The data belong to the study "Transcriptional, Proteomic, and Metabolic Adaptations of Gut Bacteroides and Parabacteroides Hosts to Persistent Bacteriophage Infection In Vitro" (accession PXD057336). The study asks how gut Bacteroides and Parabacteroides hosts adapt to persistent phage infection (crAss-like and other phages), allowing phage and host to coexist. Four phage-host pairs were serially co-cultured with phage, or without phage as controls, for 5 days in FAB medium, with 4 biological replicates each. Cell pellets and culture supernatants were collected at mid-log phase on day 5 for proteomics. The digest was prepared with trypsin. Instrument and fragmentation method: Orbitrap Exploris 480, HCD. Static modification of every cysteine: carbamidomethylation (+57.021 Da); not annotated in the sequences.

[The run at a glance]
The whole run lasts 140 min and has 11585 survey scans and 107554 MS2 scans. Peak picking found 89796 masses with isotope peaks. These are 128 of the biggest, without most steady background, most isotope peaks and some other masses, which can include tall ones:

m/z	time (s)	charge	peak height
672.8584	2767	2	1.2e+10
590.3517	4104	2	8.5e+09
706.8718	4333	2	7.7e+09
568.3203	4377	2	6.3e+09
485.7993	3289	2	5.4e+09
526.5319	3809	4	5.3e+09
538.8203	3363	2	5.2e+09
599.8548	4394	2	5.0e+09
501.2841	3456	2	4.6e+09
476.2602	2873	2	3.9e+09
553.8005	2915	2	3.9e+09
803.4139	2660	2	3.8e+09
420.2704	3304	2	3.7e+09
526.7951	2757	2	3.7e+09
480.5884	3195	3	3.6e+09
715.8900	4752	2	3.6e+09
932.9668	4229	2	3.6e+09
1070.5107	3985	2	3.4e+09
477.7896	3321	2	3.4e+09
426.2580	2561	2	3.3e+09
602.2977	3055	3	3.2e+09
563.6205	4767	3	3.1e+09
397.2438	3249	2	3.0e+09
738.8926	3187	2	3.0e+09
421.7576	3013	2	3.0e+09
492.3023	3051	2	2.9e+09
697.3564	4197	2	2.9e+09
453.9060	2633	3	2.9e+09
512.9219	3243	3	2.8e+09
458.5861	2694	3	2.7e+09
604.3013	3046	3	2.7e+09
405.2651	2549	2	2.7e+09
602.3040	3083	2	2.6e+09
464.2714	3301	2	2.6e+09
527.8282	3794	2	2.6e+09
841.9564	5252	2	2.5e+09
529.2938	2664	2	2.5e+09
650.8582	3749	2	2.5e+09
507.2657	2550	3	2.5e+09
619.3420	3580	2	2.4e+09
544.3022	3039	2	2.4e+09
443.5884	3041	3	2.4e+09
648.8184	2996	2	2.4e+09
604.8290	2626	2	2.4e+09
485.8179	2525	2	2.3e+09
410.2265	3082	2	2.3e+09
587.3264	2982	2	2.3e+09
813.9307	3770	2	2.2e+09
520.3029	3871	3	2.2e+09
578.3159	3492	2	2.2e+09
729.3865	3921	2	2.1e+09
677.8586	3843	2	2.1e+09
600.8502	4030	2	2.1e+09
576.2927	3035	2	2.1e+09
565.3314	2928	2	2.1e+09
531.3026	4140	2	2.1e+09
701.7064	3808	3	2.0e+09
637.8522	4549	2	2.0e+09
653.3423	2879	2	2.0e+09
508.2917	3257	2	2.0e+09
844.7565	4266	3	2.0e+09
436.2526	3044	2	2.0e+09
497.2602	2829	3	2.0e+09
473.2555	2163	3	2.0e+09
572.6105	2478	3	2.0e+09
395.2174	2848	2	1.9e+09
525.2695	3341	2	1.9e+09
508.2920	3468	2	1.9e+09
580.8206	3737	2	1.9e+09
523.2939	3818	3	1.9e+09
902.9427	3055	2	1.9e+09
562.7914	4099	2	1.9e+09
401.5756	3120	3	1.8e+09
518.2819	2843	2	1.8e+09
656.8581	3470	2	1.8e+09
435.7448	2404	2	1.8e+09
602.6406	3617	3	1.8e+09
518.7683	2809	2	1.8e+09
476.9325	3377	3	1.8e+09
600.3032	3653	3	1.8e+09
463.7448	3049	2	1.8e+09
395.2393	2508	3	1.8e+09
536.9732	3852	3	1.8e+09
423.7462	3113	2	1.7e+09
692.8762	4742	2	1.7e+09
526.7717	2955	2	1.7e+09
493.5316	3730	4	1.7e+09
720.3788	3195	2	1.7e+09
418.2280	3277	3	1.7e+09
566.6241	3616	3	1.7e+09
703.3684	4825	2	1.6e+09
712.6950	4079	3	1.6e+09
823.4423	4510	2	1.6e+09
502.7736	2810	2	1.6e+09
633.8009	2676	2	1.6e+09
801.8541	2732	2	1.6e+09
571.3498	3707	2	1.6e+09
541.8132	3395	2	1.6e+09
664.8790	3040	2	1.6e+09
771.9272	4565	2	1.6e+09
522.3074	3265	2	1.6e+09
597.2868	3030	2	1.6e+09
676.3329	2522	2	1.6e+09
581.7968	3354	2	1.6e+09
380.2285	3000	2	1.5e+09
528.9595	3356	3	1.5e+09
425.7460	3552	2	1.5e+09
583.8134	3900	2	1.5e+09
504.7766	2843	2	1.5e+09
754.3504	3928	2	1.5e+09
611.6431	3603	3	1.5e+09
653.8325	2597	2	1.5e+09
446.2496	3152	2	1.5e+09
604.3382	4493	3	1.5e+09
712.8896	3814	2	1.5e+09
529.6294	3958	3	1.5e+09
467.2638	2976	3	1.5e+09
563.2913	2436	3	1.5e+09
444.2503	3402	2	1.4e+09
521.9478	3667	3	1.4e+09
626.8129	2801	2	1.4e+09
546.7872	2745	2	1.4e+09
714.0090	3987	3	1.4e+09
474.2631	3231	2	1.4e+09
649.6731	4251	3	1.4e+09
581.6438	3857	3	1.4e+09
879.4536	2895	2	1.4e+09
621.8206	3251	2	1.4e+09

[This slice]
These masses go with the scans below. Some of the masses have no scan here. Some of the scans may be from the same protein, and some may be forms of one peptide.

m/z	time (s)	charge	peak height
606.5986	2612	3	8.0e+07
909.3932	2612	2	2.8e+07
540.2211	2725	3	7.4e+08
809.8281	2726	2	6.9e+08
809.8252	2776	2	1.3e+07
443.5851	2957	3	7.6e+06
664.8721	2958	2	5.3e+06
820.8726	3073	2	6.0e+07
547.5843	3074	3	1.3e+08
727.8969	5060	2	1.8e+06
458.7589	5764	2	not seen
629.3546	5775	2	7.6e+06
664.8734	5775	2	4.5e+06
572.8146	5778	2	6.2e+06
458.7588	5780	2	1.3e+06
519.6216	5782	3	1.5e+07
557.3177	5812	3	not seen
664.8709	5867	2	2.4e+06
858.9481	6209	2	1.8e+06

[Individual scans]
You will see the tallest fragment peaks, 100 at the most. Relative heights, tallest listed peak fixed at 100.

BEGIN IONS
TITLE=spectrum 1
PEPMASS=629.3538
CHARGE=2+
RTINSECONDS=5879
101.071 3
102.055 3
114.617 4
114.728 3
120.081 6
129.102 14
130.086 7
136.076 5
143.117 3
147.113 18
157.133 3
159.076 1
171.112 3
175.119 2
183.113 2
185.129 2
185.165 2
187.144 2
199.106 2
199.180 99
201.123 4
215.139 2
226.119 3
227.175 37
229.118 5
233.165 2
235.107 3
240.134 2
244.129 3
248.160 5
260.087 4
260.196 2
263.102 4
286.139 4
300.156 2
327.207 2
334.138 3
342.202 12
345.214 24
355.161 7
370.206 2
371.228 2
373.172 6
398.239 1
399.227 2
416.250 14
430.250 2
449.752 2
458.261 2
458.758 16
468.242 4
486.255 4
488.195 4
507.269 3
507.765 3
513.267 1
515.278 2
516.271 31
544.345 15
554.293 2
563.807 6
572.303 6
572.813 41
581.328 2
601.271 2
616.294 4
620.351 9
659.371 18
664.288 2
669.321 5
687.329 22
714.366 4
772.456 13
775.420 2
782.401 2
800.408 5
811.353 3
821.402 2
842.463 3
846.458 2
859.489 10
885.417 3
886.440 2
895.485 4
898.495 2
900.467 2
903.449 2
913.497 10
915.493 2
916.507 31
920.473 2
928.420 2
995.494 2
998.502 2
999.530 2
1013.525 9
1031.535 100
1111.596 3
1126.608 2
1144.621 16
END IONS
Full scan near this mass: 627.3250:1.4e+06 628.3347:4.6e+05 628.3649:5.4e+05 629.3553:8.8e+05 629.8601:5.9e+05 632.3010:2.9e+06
ID: ILDGSIDKAPTK [99%]
Assigned peaks: y(1) 147.113, y(2) 248.160, y(3) 345.214, y(4) 416.250, y(5) 544.345, y(6) 659.371, y(7) 772.456, y(8) 859.489, y(8)(2+) 430.250, y(9) 916.507, y(9)(2+) 458.758, y(10) 1031.535, y(10)(2+) 516.271, y(11) 1144.621, y(11)(2+) 572.813, b(2) 227.175, b(3) 342.202, b(4) 399.227, b(5) 486.255, b(7) 714.366, b(8) 842.463, b(9) 913.497, b(11) 1111.596, y(1)-18 129.102, y(1)-17 130.086, y(4)-18 398.239, y(9)-18 898.495, y(9)-18(2+) 449.752, y(10)-18 1013.525, y(10)-18(2+) 507.269, y(11)-18 1126.608, y(11)-18(2+) 563.807, b(5)-18 468.242, b(6)-18 581.328, b(9)-18 895.485, a(2) 199.180, a(4) 371.228, a(5) 458.261, precursor-18(2+) 620.351, internal PT-28 171.112, internal SI-18 183.113, internal PT 199.106, internal SI 201.123, internal LD 229.118, internal DK 244.129, internal DGS 260.087, internal LDG 286.139, internal LDGS 373.172

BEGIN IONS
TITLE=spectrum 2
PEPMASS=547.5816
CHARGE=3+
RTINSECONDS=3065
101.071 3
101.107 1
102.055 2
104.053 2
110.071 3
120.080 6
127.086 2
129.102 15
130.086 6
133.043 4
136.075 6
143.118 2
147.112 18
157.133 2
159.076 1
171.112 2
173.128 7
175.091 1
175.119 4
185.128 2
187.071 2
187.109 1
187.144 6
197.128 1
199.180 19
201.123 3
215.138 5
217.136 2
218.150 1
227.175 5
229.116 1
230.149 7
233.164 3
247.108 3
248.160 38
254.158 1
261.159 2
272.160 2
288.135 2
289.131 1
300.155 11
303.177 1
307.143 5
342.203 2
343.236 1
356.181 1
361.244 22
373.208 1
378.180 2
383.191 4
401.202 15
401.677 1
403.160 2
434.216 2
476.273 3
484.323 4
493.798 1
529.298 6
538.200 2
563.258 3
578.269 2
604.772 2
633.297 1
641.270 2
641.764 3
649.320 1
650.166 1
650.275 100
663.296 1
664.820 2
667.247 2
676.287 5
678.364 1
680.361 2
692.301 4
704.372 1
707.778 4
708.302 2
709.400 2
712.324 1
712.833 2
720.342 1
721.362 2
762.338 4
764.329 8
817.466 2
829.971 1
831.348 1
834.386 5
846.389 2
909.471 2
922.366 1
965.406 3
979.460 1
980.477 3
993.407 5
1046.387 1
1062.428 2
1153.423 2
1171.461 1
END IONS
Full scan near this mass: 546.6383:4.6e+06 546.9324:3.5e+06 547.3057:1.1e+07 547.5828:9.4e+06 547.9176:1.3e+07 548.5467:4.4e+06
ID: ILDPRDTYECACK [99%]
Assigned peaks: y(1) 147.112, y(2) 307.143, y(3) 378.180, y(5) 667.247, y(8) 1046.387, y(10)(2+) 650.275, y(12)(2+) 764.329, b(2) 227.175, b(3) 342.203, y(1)-18 129.102, y(1)-17 130.086, y(2)-18 289.131, y(10)-18(2+) 641.270, y(10)-17(2+) 641.764, a(2) 199.180, internal PRDTY 633.297, internal PRDTYE 762.338, imm. K 101.107, imm. E 102.055, imm. C(cam) 133.043, imm. Y 136.075

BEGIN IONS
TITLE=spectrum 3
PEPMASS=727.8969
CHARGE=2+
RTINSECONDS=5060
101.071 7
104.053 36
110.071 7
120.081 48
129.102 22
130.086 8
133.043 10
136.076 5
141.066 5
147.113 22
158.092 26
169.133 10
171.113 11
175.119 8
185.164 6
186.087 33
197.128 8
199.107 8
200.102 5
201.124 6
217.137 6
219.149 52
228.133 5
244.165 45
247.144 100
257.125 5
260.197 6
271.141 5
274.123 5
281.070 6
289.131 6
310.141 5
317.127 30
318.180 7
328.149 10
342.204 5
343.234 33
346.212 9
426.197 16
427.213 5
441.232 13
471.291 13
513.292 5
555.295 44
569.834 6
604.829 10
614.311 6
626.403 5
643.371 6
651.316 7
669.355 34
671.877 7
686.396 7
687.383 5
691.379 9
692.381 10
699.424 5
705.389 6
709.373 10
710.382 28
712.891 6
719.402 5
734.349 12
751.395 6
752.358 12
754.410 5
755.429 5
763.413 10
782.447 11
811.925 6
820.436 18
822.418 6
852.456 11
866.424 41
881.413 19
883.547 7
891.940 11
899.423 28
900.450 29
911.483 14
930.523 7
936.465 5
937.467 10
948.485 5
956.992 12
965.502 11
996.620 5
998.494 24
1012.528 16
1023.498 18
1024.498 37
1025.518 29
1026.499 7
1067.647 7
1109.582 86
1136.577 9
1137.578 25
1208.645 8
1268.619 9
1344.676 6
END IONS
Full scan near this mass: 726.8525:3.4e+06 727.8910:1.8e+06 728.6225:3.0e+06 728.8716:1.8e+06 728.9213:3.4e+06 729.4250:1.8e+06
ID: FVVPTELPNVDPK [98%]
Assigned peaks: y(1) 147.113, y(2) 244.165, y(6) 669.355, y(7) 782.447, y(8) 911.483, y(9) 1012.528, y(10) 1109.582, y(10)(2+) 555.295, y(11) 1208.645, y(11)(2+) 604.829, b(2) 247.144, b(3) 346.212, y(1)-18 129.102, y(1)-17 130.086, y(4)-17 441.232, a(2) 219.149, internal PTE-18 310.141, internal PTE 328.149, internal PNVD 426.197, imm. F 120.081

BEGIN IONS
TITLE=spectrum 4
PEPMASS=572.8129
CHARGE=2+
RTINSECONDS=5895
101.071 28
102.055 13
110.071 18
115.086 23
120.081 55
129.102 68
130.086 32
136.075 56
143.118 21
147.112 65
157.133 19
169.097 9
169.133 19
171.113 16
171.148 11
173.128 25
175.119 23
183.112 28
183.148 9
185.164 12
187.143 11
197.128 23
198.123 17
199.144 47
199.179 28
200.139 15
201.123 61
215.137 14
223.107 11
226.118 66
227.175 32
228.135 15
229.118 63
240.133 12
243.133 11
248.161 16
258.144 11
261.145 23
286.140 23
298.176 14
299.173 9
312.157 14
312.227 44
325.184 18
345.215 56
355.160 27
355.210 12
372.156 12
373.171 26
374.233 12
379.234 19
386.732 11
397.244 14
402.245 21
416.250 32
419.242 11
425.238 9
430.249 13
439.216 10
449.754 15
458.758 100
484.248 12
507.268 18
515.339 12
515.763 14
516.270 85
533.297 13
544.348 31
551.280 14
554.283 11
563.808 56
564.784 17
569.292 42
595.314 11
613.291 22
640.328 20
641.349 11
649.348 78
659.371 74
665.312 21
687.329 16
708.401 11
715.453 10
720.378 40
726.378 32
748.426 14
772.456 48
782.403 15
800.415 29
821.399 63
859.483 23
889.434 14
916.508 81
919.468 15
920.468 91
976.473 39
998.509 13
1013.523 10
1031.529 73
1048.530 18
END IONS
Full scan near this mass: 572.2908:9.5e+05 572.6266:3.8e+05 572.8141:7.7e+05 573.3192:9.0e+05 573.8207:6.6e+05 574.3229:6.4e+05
Compared with scan 1, this peptide measures about 113.08 Da lighter. The peaks in common include that scan's y(6), y(7), y(8), y(8)(2+), y(9), y(9)(2+), y(10) and y(10)(2+). Shifted by that mass: that scan's b(3) to 229.118 (b(2) here), b(4) to 286.140 (b(3) here), b(5) to 373.171 (b(4) here), b(9) to 800.415 (b(8) here), b(11) to 998.509 (b(10) here).
ID: LDGSIDKAPTK [99%]
Assigned peaks: y(1) 147.112, y(2) 248.161, y(3) 345.215, y(4) 416.250, y(5) 544.348, y(6) 659.371, y(7) 772.456, y(7)(2+) 386.732, y(8) 859.483, y(8)(2+) 430.249, y(9) 916.508, y(9)(2+) 458.758, y(10) 1031.529, y(10)(2+) 516.270, b(2) 229.118, b(3) 286.140, b(4) 373.171, b(8) 800.415, b(10) 998.509, y(1)-18 129.102, y(1)-17 130.086, y(9)-18(2+) 449.754, y(10)-18 1013.523, y(10)-18(2+) 507.268, b(4)-18 355.160, b(8)-18 782.403, a(2) 201.123, a(3) 258.144, precursor-18(2+) 563.808, internal AP 169.097, internal KA 200.139

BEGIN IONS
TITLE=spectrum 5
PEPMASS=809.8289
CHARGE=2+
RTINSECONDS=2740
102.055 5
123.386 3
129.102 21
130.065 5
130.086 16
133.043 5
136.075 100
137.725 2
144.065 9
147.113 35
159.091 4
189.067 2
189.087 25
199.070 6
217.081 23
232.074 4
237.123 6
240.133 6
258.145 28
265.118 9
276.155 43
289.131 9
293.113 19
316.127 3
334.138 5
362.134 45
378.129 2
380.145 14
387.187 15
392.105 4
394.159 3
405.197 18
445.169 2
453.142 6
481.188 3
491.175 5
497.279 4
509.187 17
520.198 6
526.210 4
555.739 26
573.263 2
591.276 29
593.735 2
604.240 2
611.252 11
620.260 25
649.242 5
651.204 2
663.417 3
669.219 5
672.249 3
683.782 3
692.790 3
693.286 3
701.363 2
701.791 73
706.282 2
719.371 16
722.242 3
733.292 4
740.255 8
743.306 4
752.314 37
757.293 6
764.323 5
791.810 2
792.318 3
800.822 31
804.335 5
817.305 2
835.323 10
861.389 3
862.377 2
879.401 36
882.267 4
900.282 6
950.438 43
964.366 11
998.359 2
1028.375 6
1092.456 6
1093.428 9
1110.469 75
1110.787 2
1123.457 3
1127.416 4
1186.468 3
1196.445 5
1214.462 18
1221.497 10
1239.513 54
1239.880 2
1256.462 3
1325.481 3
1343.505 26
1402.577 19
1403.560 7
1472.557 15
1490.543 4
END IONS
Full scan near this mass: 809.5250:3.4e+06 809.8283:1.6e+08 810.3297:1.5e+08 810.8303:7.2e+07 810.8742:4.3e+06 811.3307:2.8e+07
ID: DTYECACKWEEK [99%]
Assigned peaks: y(1) 147.113, y(2) 276.155, y(3) 405.197, y(4) 591.276, y(5) 719.371, y(6) 879.401, y(7) 950.438, y(8) 1110.469, y(8)(2+) 555.739, y(9) 1239.513, y(9)(2+) 620.260, y(10) 1402.577, y(10)(2+) 701.791, y(11)(2+) 752.314, b(2) 217.081, b(3) 380.145, b(4) 509.187, b(5) 669.219, b(6) 740.255, b(7) 900.282, b(8) 1028.375, b(9) 1214.462, b(10) 1343.505, b(10)(2+) 672.249, y(1)-18 129.102, y(1)-17 130.086, y(2)-18 258.145, y(3)-18 387.187, y(4)-18 573.263, y(5)-18 701.363, y(6)-18 861.389, y(6)-17 862.377, y(8)-18 1092.456, y(9)-18 1221.497, y(9)-18(2+) 611.252, y(10)-18(2+) 692.790, y(11)-18(2+) 743.306, b(2)-18 199.070, b(3)-18 362.134, b(4)-18 491.175, b(5)-18 651.204, b(6)-18 722.242, b(7)-18 882.267, b(9)-18 1196.445, b(10)-18 1325.481, a(2) 189.087, a(4) 481.188, a(9) 1186.468, precursor-18(2+) 800.822, internal CA 232.074, internal TY-28 237.123, internal TY 265.118, internal CK 289.131, internal YE 293.113, internal WE 316.127, internal CAC 392.105, internal TYE 394.159, internal WEE 445.169, internal YEC 453.142, internal CACK 520.198, imm. E 102.055, imm. C(cam) 133.043, imm. Y 136.075, imm. W 159.091, y(10)-18(2+) 13C 693.286

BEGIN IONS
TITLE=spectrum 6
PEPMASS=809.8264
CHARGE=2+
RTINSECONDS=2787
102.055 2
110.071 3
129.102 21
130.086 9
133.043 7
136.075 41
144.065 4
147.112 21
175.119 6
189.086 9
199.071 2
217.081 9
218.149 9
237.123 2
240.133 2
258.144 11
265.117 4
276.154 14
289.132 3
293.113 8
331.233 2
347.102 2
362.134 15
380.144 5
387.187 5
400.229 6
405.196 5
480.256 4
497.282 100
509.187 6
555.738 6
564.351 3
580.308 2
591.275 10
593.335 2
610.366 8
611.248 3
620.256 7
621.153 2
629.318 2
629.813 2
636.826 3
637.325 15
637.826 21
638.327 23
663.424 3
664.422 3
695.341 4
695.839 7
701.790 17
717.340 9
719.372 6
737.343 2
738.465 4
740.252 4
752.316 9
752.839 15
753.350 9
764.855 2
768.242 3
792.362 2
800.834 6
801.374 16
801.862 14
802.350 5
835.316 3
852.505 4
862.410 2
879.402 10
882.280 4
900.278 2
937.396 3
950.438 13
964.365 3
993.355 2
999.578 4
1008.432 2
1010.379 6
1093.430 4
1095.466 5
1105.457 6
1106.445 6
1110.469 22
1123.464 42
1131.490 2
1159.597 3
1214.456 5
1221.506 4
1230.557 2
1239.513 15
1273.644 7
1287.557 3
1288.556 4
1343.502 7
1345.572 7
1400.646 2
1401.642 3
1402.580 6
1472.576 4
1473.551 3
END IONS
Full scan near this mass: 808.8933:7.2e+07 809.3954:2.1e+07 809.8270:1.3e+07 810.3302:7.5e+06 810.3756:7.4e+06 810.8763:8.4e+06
The same precursor as scan 5. Shared peaks include that scan's y(7), y(8), y(8)(2+), y(9), y(9)(2+), y(10), y(10)(2+) and y(11)(2+).
ID: DTYECACKWEEK [99%]
Assigned peaks: y(1) 147.112, y(2) 276.154, y(3) 405.196, y(4) 591.275, y(5) 719.372, y(6) 879.402, y(7) 950.438, y(8) 1110.469, y(8)(2+) 555.738, y(9) 1239.513, y(9)(2+) 620.256, y(10) 1402.580, y(10)(2+) 701.790, y(11)(2+) 752.316, b(2) 217.081, b(3) 380.144, b(4) 509.187, b(6) 740.252, b(7) 900.278, b(9) 1214.456, b(10) 1343.502, y(1)-18 129.102, y(1)-17 130.086, y(2)-18 258.144, y(3)-18 387.187, y(8)-17 1093.430, y(9)-18 1221.506, y(9)-18(2+) 611.248, b(2)-18 199.071, b(3)-18 362.134, b(7)-18 882.280, b(8)-18 1010.379, a(2) 189.086, imm. E 102.055, imm. C(cam) 133.043, imm. Y 136.075
Apparently also in the isolation window: DACGGCFNKIPPQR/2 at m/z 810.37, with y(1) 175.119, b(3) 347.102, y(3) 400.229, y(4) 497.282, y(5) 610.366, y(6) 738.465, b(7) 768.242, y(7) 852.505, b(10) 1123.464, y(9) 1159.597, y(11) 1273.644

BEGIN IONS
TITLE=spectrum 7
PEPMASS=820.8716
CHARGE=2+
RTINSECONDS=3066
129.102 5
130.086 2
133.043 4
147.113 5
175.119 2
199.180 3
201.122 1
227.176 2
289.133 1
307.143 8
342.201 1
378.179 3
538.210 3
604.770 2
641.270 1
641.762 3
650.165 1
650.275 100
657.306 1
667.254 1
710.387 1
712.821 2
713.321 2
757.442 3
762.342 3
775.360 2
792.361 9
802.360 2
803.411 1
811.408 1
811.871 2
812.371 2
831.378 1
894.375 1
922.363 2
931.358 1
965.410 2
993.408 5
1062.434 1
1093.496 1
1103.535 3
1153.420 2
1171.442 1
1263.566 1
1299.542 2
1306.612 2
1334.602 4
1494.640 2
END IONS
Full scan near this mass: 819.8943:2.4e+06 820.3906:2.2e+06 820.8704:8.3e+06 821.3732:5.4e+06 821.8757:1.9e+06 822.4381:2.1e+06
The same neutral mass as scan 2, in a different charge state and at about the same time. The peaks in common include scan 2's b(2), b(3), y(1), y(2), y(3), y(5) and y(10)(2+).
ID: ILDPRDTYECACK [99%]
Assigned peaks: y(1) 147.113, y(2) 307.143, y(3) 378.179, y(4) 538.210, y(5) 667.254, y(7) 931.358, y(10) 1299.542, y(10)(2+) 650.275, b(2) 227.176, b(3) 342.201, b(6) 710.387, b(9) 1103.535, b(10) 1263.566, b(11) 1334.602, b(12) 1494.640, y(1)-18 129.102, y(1)-17 130.086, y(2)-18 289.133, y(10)-18(2+) 641.270, y(10)-17(2+) 641.762, a(2) 199.180, a(11) 1306.612, precursor-18(2+) 811.871, internal PRDTYE 762.342, imm. C(cam) 133.043, precursor-18(2+) 13C 812.371

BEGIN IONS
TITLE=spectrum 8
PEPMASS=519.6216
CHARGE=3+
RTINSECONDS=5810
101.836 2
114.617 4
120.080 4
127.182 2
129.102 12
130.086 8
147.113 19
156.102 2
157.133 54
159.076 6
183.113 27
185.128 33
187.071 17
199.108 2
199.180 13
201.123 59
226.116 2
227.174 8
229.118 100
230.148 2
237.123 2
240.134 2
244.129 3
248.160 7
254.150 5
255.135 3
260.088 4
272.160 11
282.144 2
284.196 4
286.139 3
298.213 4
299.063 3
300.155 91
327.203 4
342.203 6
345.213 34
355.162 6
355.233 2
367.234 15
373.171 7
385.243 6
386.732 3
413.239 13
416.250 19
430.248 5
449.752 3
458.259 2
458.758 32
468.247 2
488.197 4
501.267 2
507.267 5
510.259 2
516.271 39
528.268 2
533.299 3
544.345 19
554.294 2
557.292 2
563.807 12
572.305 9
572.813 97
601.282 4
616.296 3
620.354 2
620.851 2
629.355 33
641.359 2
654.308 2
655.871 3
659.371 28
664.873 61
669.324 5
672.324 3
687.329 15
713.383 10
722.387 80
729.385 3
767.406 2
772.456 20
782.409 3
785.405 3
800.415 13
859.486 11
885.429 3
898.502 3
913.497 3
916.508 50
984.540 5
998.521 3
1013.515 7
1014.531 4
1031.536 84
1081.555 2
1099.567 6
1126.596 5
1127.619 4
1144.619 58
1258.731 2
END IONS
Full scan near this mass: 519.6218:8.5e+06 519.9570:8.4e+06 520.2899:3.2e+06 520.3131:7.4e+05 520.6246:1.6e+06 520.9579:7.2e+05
Against scan 1, this peptide measures about 299.15 Da heavier. Recurring here: that scan's y(8), y(8)(2+), y(9), y(9)(2+), y(10), y(10)(2+), y(11) and y(11)(2+). Moved by the same mass: scan 1's b(5) to 785.405 (b(8) here), b(7) to 1013.515 (b(10) here).
ID: IDAILDGSIDKAPTK [99%]
Assigned peaks: y(1) 147.113, y(2) 248.160, y(3) 345.213, y(4) 416.250, y(5) 544.345, y(6) 659.371, y(7) 772.456, y(7)(2+) 386.732, y(8) 859.486, y(8)(2+) 430.248, y(9) 916.508, y(9)(2+) 458.758, y(10) 1031.536, y(10)(2+) 516.271, y(11) 1144.619, y(11)(2+) 572.813, y(12)(2+) 629.355, y(13)(2+) 664.873, y(14)(2+) 722.387, b(2) 229.118, b(3) 300.155, b(4) 413.239, b(8) 785.405, b(10) 1013.515, y(1)-18 129.102, y(1)-17 130.086, y(2)-18 230.148, y(3)-18 327.203, y(9)-18(2+) 449.752, y(10)-18(2+) 507.267, y(11)-18(2+) 563.807, y(12)-18(2+) 620.354, y(13)-18(2+) 655.871, y(14)-18(2+) 713.383, b(3)-18 282.144, a(2) 201.123, a(3) 272.160, a(4) 385.243, internal AI-28 157.133, internal DA-28 159.076, internal AI 185.128, internal DA 187.071, internal PT 199.108, internal IL-28 199.180, internal IL 227.174, internal DK 244.129, internal DGS 260.088, internal LDG 286.139, internal AIL 298.213, internal ILD 342.203, internal LDGS 373.171, y(12)-18(2+) 13C 620.851

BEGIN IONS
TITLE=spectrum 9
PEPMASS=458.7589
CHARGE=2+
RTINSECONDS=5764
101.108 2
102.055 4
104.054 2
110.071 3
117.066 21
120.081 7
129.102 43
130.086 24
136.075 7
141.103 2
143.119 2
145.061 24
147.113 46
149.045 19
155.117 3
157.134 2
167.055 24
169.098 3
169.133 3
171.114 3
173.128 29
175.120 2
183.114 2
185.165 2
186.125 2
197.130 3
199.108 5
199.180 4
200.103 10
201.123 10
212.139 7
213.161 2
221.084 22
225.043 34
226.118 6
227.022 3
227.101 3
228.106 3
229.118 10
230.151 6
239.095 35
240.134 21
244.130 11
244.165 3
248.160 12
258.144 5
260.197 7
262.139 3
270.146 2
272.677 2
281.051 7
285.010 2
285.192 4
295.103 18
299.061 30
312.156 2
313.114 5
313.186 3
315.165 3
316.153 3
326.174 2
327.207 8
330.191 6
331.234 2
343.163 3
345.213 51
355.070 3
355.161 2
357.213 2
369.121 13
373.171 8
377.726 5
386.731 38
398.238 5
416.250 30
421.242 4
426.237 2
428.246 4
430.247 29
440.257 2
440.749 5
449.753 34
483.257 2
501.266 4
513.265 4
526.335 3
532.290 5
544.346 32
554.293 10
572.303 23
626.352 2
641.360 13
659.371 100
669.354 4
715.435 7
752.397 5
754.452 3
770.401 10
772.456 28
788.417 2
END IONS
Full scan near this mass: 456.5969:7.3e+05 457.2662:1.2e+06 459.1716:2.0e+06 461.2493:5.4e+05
Against scan 4, this peptide measures about 228.11 Da lighter. The peaks in common include that scan's y(2), y(3), y(4), y(5), y(6), y(7), y(7)(2+) and y(8)(2+). Shifted by that mass: scan 4's b(4) to 145.061 (b(2) here), b(8) to 572.303 (b(6) here), b(10) to 770.401 (b(8) here).
ID: GSIDKAPTK [99%]
Assigned peaks: y(1) 147.113, y(2) 248.160, y(3) 345.213, y(4) 416.250, y(5) 544.346, y(5)(2+) 272.677, y(6) 659.371, y(6)(2+) 330.191, y(7) 772.456, y(7)(2+) 386.731, y(8)(2+) 430.247, b(2) 145.061, b(3) 258.144, b(4) 373.171, b(5) 501.266, b(6) 572.303, b(7) 669.354, b(8) 770.401, y(1)-18 129.102, y(1)-17 130.086, y(4)-18 398.238, y(5)-18 526.335, y(6)-18 641.360, y(7)-18 754.452, y(7)-18(2+) 377.726, y(8)-18(2+) 421.242, b(3)-18 240.134, b(4)-18 355.161, b(5)-18 483.257, b(6)-18 554.293, b(7)-18(2+) 326.174, b(8)-18 752.397, a(2) 117.066, a(3) 230.151, precursor-18(2+) 449.753, internal AP-28 141.103, internal AP 169.098, internal PT-28 171.114, internal SI-28 173.128, internal SI-18 183.114, internal PT 199.108, internal SI 201.123, internal ID 229.118, internal DK 244.130, internal APT 270.146, internal DKA 315.165, internal IDK 357.213, imm. K 101.108

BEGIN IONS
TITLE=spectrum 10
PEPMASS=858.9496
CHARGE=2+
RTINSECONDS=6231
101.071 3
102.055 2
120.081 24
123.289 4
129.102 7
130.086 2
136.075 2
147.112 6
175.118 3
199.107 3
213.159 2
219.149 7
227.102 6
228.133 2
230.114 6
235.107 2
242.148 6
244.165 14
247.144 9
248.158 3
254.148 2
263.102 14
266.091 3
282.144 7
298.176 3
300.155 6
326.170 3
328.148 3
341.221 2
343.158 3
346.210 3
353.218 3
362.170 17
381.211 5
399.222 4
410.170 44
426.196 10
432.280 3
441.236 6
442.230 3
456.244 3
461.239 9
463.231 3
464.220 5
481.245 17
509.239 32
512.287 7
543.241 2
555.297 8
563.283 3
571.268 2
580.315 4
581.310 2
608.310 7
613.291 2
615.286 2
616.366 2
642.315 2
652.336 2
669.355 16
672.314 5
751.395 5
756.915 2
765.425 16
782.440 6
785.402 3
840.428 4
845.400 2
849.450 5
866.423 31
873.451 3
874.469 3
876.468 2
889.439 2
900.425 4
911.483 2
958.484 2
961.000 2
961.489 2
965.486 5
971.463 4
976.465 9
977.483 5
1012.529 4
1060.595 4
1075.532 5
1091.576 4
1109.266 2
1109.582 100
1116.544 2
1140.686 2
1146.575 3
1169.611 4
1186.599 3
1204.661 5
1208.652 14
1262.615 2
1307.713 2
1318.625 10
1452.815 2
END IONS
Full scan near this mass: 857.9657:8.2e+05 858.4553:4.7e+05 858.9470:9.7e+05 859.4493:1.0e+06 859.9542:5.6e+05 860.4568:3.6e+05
Compared with scan 3, this peptide measures about 262.11 Da heavier. The peaks in common include that scan's y(2), y(6), y(7), y(8), y(9), y(10), y(10)(2+) and y(11). Moved by the same mass: scan 3's b(2) to 509.239 (b(4) here), b(3) to 608.310 (b(5) here).
ID: FDFVVPTELPNVDPK [99%]
Assigned peaks: y(1) 147.112, y(2) 244.165, y(6) 669.355, y(7) 782.440, y(8) 911.483, y(8)(2+) 456.244, y(9) 1012.529, y(10) 1109.582, y(10)(2+) 555.297, y(11) 1208.652, y(12) 1307.713, b(2) 263.102, b(3) 410.170, b(4) 509.239, b(5) 608.310, y(1)-18 129.102, y(1)-17 130.086, y(4)-17 441.236, y(10)-18 1091.576, a(2) 235.107, a(4) 481.245, a(5) 580.315, internal PT 199.107, internal FV-28 219.149, internal FV 247.144, internal VPT 298.176, internal PTE 328.148, internal FVV 346.210, internal DFV 362.170, internal PNVD 426.196, internal DFVV 461.239, imm. E 102.055, imm. F 120.081

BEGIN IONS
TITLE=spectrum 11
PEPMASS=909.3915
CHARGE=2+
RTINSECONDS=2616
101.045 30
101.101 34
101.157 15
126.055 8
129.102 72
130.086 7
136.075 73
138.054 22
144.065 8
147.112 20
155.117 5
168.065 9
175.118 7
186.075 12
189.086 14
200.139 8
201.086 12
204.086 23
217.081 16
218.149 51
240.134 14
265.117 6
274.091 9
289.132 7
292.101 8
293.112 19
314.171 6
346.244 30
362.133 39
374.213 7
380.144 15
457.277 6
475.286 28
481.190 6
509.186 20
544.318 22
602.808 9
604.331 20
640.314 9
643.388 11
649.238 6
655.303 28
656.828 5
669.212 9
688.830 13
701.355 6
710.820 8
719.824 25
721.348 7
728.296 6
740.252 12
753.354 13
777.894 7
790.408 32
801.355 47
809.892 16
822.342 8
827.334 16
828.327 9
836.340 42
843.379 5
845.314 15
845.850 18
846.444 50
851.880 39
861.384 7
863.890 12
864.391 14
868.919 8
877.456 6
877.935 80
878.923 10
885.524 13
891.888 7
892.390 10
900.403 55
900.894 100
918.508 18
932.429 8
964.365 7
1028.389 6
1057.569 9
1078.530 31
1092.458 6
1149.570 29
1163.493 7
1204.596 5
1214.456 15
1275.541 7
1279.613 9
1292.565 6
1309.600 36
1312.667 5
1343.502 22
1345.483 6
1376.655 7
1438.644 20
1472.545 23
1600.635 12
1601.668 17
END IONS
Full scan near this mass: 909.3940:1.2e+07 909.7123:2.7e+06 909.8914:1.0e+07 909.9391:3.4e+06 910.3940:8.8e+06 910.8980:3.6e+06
Relative to scan 5, the neutral mass is about 199.13 Da heavier. Shared peaks include scan 5's b(2), b(3), b(4), b(5), b(6), b(9), b(10) and y(1). Moved by the same mass: scan 5's y(2) to 475.286 (y(4) here), y(3) to 604.331 (y(5) here), y(4) to 790.408 (y(6) here), y(5) to 918.508 (y(7) here), y(6) to 1078.530 (y(8) here).
ID: DTYECACKWEEKAK [99%]
Assigned peaks: y(1) 147.112, y(2) 218.149, y(3) 346.244, y(4) 475.286, y(5) 604.331, y(6) 790.408, y(7) 918.508, y(8) 1078.530, y(9) 1149.570, y(10) 1309.600, y(10)(2+) 655.303, y(11) 1438.644, y(11)(2+) 719.824, y(12)(2+) 801.355, y(13)(2+) 851.880, b(2) 217.081, b(3) 380.144, b(4) 509.186, b(5) 669.212, b(6) 740.252, b(9) 1214.456, b(10) 1343.502, b(11) 1472.545, b(12) 1600.635, b(13)(2+) 836.340, y(1)-18 129.102, y(1)-17 130.086, y(2)-18 200.139, y(4)-18 457.277, y(10)-17 1292.565, y(11)-18(2+) 710.820, b(3)-18 362.133, b(13)-18(2+) 827.334, a(2) 189.086, a(4) 481.190, internal TY 265.117, internal CK 289.132, internal YE 293.112, imm. Y 136.075

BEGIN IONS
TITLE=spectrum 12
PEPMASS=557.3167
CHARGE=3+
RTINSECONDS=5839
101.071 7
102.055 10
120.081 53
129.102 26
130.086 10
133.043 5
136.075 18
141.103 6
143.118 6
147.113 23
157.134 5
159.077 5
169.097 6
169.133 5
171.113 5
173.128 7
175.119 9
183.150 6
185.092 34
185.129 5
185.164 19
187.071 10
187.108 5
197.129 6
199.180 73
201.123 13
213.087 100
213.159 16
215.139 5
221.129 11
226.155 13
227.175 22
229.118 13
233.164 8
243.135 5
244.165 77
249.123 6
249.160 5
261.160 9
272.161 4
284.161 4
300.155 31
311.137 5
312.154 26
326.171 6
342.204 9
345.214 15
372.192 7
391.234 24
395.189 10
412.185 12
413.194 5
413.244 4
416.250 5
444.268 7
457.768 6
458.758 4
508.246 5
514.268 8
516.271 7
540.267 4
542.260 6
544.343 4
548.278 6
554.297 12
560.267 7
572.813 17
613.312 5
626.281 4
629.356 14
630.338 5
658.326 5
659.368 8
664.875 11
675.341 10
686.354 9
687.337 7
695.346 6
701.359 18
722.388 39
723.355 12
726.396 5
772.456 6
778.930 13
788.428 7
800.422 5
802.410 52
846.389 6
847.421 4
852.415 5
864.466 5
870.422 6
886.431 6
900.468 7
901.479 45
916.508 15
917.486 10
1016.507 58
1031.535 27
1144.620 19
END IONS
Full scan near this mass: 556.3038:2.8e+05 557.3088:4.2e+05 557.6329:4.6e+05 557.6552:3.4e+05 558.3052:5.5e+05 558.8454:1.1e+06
Against scan 8, this peptide measures about 113.09 Da heavier. Shared peaks include scan 8's y(9)(2+), y(10), y(10)(2+), y(11), y(11)(2+), y(12)(2+), y(13)(2+) and y(14)(2+). Moved by the same mass: scan 8's b(2) to 342.204 (b(3) here).
ID: IIDAILDGSIDKAPTK [90%] / IIDAILDGSIDKATPK [5%]
These differ by one swap of neighbours.
Assigned peaks, taking the likeliest candidate: y(1) 147.113, y(3) 345.214, y(4) 416.250, y(5) 544.343, y(6) 659.368, y(7) 772.456, y(9) 916.508, y(9)(2+) 458.758, y(10) 1031.535, y(10)(2+) 516.271, y(11) 1144.620, y(11)(2+) 572.813, y(12)(2+) 629.356, y(13)(2+) 664.875, y(14)(2+) 722.388, y(15)(2+) 778.930, b(2) 227.175, b(3) 342.204, y(1)-18 129.102, y(1)-17 130.086, a(2) 199.180, internal IDA 300.155

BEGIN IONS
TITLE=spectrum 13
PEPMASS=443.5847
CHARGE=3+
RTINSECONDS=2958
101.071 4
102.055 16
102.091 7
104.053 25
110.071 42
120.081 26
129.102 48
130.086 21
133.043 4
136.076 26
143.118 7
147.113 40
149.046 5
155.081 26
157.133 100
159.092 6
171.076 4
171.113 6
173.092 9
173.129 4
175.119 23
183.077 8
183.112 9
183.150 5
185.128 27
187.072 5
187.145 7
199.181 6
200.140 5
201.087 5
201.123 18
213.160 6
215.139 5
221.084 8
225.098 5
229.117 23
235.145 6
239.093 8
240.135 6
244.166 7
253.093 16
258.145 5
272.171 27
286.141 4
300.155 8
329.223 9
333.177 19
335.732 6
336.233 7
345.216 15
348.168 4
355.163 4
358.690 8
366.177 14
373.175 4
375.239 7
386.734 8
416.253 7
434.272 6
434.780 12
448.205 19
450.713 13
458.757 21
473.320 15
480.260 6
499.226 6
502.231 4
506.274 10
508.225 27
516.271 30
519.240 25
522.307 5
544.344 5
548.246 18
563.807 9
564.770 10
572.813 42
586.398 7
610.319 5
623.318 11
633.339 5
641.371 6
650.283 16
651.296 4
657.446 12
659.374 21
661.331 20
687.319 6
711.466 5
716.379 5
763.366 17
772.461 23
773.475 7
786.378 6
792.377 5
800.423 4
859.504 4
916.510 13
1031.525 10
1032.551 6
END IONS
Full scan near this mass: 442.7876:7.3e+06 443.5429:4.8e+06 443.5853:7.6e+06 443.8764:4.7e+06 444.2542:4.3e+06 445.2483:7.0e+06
Relative to scan 1, the neutral mass is about 71.04 Da heavier. The peaks in common include scan 1's y(5), y(6), y(7), y(9), y(9)(2+), y(10), y(10)(2+) and y(11)(2+).
ID: AILDGSIDKAPTK [99%]
Assigned peaks: y(1) 147.113, y(3) 345.216, y(4) 416.253, y(5) 544.344, y(6) 659.374, y(7) 772.461, y(7)(2+) 386.734, y(9) 916.510, y(9)(2+) 458.757, y(10) 1031.525, y(10)(2+) 516.271, y(11)(2+) 572.813, b(2) 185.128, y(1)-18 129.102, y(1)-17 130.086, y(6)-18 641.371, y(11)-18(2+) 563.807, a(2) 157.133, internal GSI-18 240.135, internal GSI 258.145, internal LDG 286.141, internal LDGS 373.175

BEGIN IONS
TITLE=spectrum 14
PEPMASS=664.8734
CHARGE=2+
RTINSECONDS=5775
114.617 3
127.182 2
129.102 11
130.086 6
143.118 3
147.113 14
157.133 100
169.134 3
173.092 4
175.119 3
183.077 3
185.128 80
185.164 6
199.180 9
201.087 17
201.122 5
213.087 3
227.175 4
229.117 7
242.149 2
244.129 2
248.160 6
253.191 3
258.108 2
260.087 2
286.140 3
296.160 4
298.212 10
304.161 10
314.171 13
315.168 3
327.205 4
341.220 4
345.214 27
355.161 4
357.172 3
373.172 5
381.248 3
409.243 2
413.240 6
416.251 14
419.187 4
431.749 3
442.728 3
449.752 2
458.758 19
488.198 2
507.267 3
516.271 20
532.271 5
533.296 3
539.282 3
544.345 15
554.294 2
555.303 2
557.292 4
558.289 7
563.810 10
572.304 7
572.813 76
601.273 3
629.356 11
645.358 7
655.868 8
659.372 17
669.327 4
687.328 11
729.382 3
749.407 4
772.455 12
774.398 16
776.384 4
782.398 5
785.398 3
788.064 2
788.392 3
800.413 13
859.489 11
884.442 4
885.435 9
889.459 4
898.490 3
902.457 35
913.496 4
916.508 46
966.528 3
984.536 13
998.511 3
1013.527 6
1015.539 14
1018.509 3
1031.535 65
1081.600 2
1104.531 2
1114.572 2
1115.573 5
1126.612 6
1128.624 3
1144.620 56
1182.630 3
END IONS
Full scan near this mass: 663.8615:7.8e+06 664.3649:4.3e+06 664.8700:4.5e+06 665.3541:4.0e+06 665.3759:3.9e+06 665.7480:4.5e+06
Same neutral mass as scan 13, in a different charge state, but 47 min later. The peaks in common include that scan's y(5), y(6), y(7), y(9), y(9)(2+), y(10), y(10)(2+) and y(11)(2+).
ID: AILDGSIDKAPTK [99%]
Assigned peaks: y(1) 147.113, y(2) 248.160, y(3) 345.214, y(4) 416.251, y(5) 544.345, y(6) 659.372, y(7) 772.455, y(8) 859.489, y(9) 916.508, y(9)(2+) 458.758, y(10) 1031.535, y(10)(2+) 516.271, y(11) 1144.620, y(11)(2+) 572.813, y(12)(2+) 629.356, b(2) 185.128, b(3) 298.212, b(4) 413.240, b(6) 557.292, b(8) 785.398, b(9) 913.496, b(10) 984.536, b(12) 1182.630, y(1)-18 129.102, y(1)-17 130.086, y(3)-18 327.205, y(9)-18 898.490, y(9)-18(2+) 449.752, y(10)-18 1013.527, y(10)-18(2+) 507.267, y(11)-18 1126.612, y(11)-18(2+) 563.810, b(6)-18 539.282, b(10)-18 966.528, a(2) 157.133, precursor-18(2+) 655.868, internal IL-28 199.180, internal SI 201.122, internal IL 227.175, internal LD 229.117, internal DK 244.129, internal DGS 260.087, internal LDG 286.140, internal DKA 315.168, internal LDGS 373.172

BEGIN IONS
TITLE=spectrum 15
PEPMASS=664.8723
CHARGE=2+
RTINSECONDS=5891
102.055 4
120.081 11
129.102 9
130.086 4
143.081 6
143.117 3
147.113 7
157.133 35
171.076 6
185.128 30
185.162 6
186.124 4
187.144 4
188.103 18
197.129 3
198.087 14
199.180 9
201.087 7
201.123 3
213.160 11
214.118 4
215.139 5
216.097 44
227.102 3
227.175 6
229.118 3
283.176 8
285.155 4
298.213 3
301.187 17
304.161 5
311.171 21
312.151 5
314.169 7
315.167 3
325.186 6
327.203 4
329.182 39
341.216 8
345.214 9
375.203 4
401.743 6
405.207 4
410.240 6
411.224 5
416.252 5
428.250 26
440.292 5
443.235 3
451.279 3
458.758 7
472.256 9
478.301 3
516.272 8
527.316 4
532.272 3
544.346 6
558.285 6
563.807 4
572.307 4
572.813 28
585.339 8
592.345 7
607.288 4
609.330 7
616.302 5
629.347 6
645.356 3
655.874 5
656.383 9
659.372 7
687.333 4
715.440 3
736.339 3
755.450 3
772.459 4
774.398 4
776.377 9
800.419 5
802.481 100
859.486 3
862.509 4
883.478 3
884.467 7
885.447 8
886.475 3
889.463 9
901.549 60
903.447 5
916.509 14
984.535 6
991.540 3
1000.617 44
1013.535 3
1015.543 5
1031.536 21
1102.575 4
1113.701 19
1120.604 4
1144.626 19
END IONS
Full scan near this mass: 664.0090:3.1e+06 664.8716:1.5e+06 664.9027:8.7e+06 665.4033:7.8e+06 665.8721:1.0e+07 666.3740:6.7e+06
Same precursor as scan 14, but 2 min later. Recurring here: that scan's y(7), y(8), y(9), y(9)(2+), y(10), y(10)(2+), y(11) and y(11)(2+).
ID: AILDGSIDKAPTK [99%]
Assigned peaks: y(1) 147.113, y(3) 345.214, y(4) 416.252, y(5) 544.346, y(6) 659.372, y(7) 772.459, y(8) 859.486, y(9) 916.509, y(9)(2+) 458.758, y(10) 1031.536, y(10)(2+) 516.272, y(11) 1144.626, y(11)(2+) 572.813, b(2) 185.128, b(3) 298.213, b(10) 984.535, y(1)-18 129.102, y(1)-17 130.086, y(3)-18 327.203, y(5)-17 527.316, y(10)-18 1013.535, y(11)-18(2+) 563.807, a(2) 157.133, precursor-18(2+) 655.874, internal DKA 315.167, internal IDKA 428.250

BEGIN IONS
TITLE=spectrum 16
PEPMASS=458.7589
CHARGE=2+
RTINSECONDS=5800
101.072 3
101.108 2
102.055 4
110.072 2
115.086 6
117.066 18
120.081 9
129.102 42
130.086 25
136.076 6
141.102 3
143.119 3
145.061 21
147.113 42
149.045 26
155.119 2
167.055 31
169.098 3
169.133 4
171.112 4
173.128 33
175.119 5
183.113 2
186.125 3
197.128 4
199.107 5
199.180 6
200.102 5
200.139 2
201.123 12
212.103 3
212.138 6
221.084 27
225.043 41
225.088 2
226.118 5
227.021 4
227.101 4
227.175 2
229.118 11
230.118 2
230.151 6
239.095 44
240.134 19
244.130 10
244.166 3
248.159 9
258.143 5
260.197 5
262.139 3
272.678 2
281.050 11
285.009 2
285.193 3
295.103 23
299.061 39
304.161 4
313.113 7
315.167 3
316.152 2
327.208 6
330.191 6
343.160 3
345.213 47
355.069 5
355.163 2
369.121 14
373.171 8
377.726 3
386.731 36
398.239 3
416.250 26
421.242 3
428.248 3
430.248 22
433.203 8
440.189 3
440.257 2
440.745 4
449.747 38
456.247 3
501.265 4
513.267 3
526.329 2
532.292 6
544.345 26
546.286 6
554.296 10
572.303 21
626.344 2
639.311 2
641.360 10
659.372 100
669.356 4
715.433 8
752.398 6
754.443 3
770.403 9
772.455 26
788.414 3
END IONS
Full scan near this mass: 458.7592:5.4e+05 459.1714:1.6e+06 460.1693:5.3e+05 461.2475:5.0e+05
The same precursor as scan 9. Shared peaks include that scan's y(4), y(5), y(5)(2+), y(6), y(6)(2+), y(7), y(7)(2+) and y(8)(2+).
ID: GSIDKAPTK [99%]
Assigned peaks: y(1) 147.113, y(2) 248.159, y(3) 345.213, y(4) 416.250, y(5) 544.345, y(5)(2+) 272.678, y(6) 659.372, y(6)(2+) 330.191, y(7) 772.455, y(7)(2+) 386.731, y(8)(2+) 430.248, b(2) 145.061, b(3) 258.143, b(4) 373.171, b(5) 501.265, b(6) 572.303, b(7) 669.356, b(8) 770.403, y(1)-18 129.102, y(1)-17 130.086, y(4)-18 398.239, y(5)-18 526.329, y(6)-18 641.360, y(7)-18 754.443, y(7)-18(2+) 377.726, y(8)-18(2+) 421.242, b(3)-18 240.134, b(4)-18 355.163, b(6)-18 554.296, b(8)-18 752.398, a(2) 117.066, a(3) 230.151, internal AP-28 141.102, internal AP 169.098, internal PT-28 171.112, internal SI-28 173.128, internal SI-18 183.113, internal PT 199.107, internal KA 200.139, internal SI 201.123, internal ID 229.118, internal DK 244.130, internal DKA 315.167, internal SID 316.152, internal IDKA 428.248, imm. K 101.108

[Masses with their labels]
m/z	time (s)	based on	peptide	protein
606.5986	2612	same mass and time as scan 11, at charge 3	DTYECACKWEEKAK	pckA
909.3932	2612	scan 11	DTYECACKWEEKAK	pckA
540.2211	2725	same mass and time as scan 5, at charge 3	DTYECACKWEEK	pckA
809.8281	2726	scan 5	DTYECACKWEEK	pckA
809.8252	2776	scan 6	DTYECACKWEEK	pckA
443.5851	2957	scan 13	AILDGSIDKAPTK	pckA
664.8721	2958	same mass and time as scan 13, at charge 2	AILDGSIDKAPTK	pckA
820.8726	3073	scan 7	ILDPRDTYECACK	pckA
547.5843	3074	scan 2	ILDPRDTYECACK	pckA
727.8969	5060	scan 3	FVVPTELPNVDPK	pckA
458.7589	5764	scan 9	GSIDKAPTK	pckA
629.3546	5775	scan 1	ILDGSIDKAPTK	pckA
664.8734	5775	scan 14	AILDGSIDKAPTK	pckA
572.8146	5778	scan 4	LDGSIDKAPTK	pckA
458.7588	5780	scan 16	GSIDKAPTK	pckA
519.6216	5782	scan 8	IDAILDGSIDKAPTK	pckA
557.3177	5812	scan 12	IIDAILDGSIDKAPTK	pckA
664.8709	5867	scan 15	AILDGSIDKAPTK	pckA
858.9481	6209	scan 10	FDFVVPTELPNVDPK	pckA

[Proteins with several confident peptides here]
- Scans 1, 2, 3, 4, 5, 6, 7, 8, 9, 10, 11, 12, 13, 14, 15 and 16: 11 peptides of Phosphoenolpyruvate carboxykinase (ATP) (pckA, A0A6N2V4I3, Bacteroides intestinalis). These scans cover residues 453-468 and 473-506 of its 535 residues.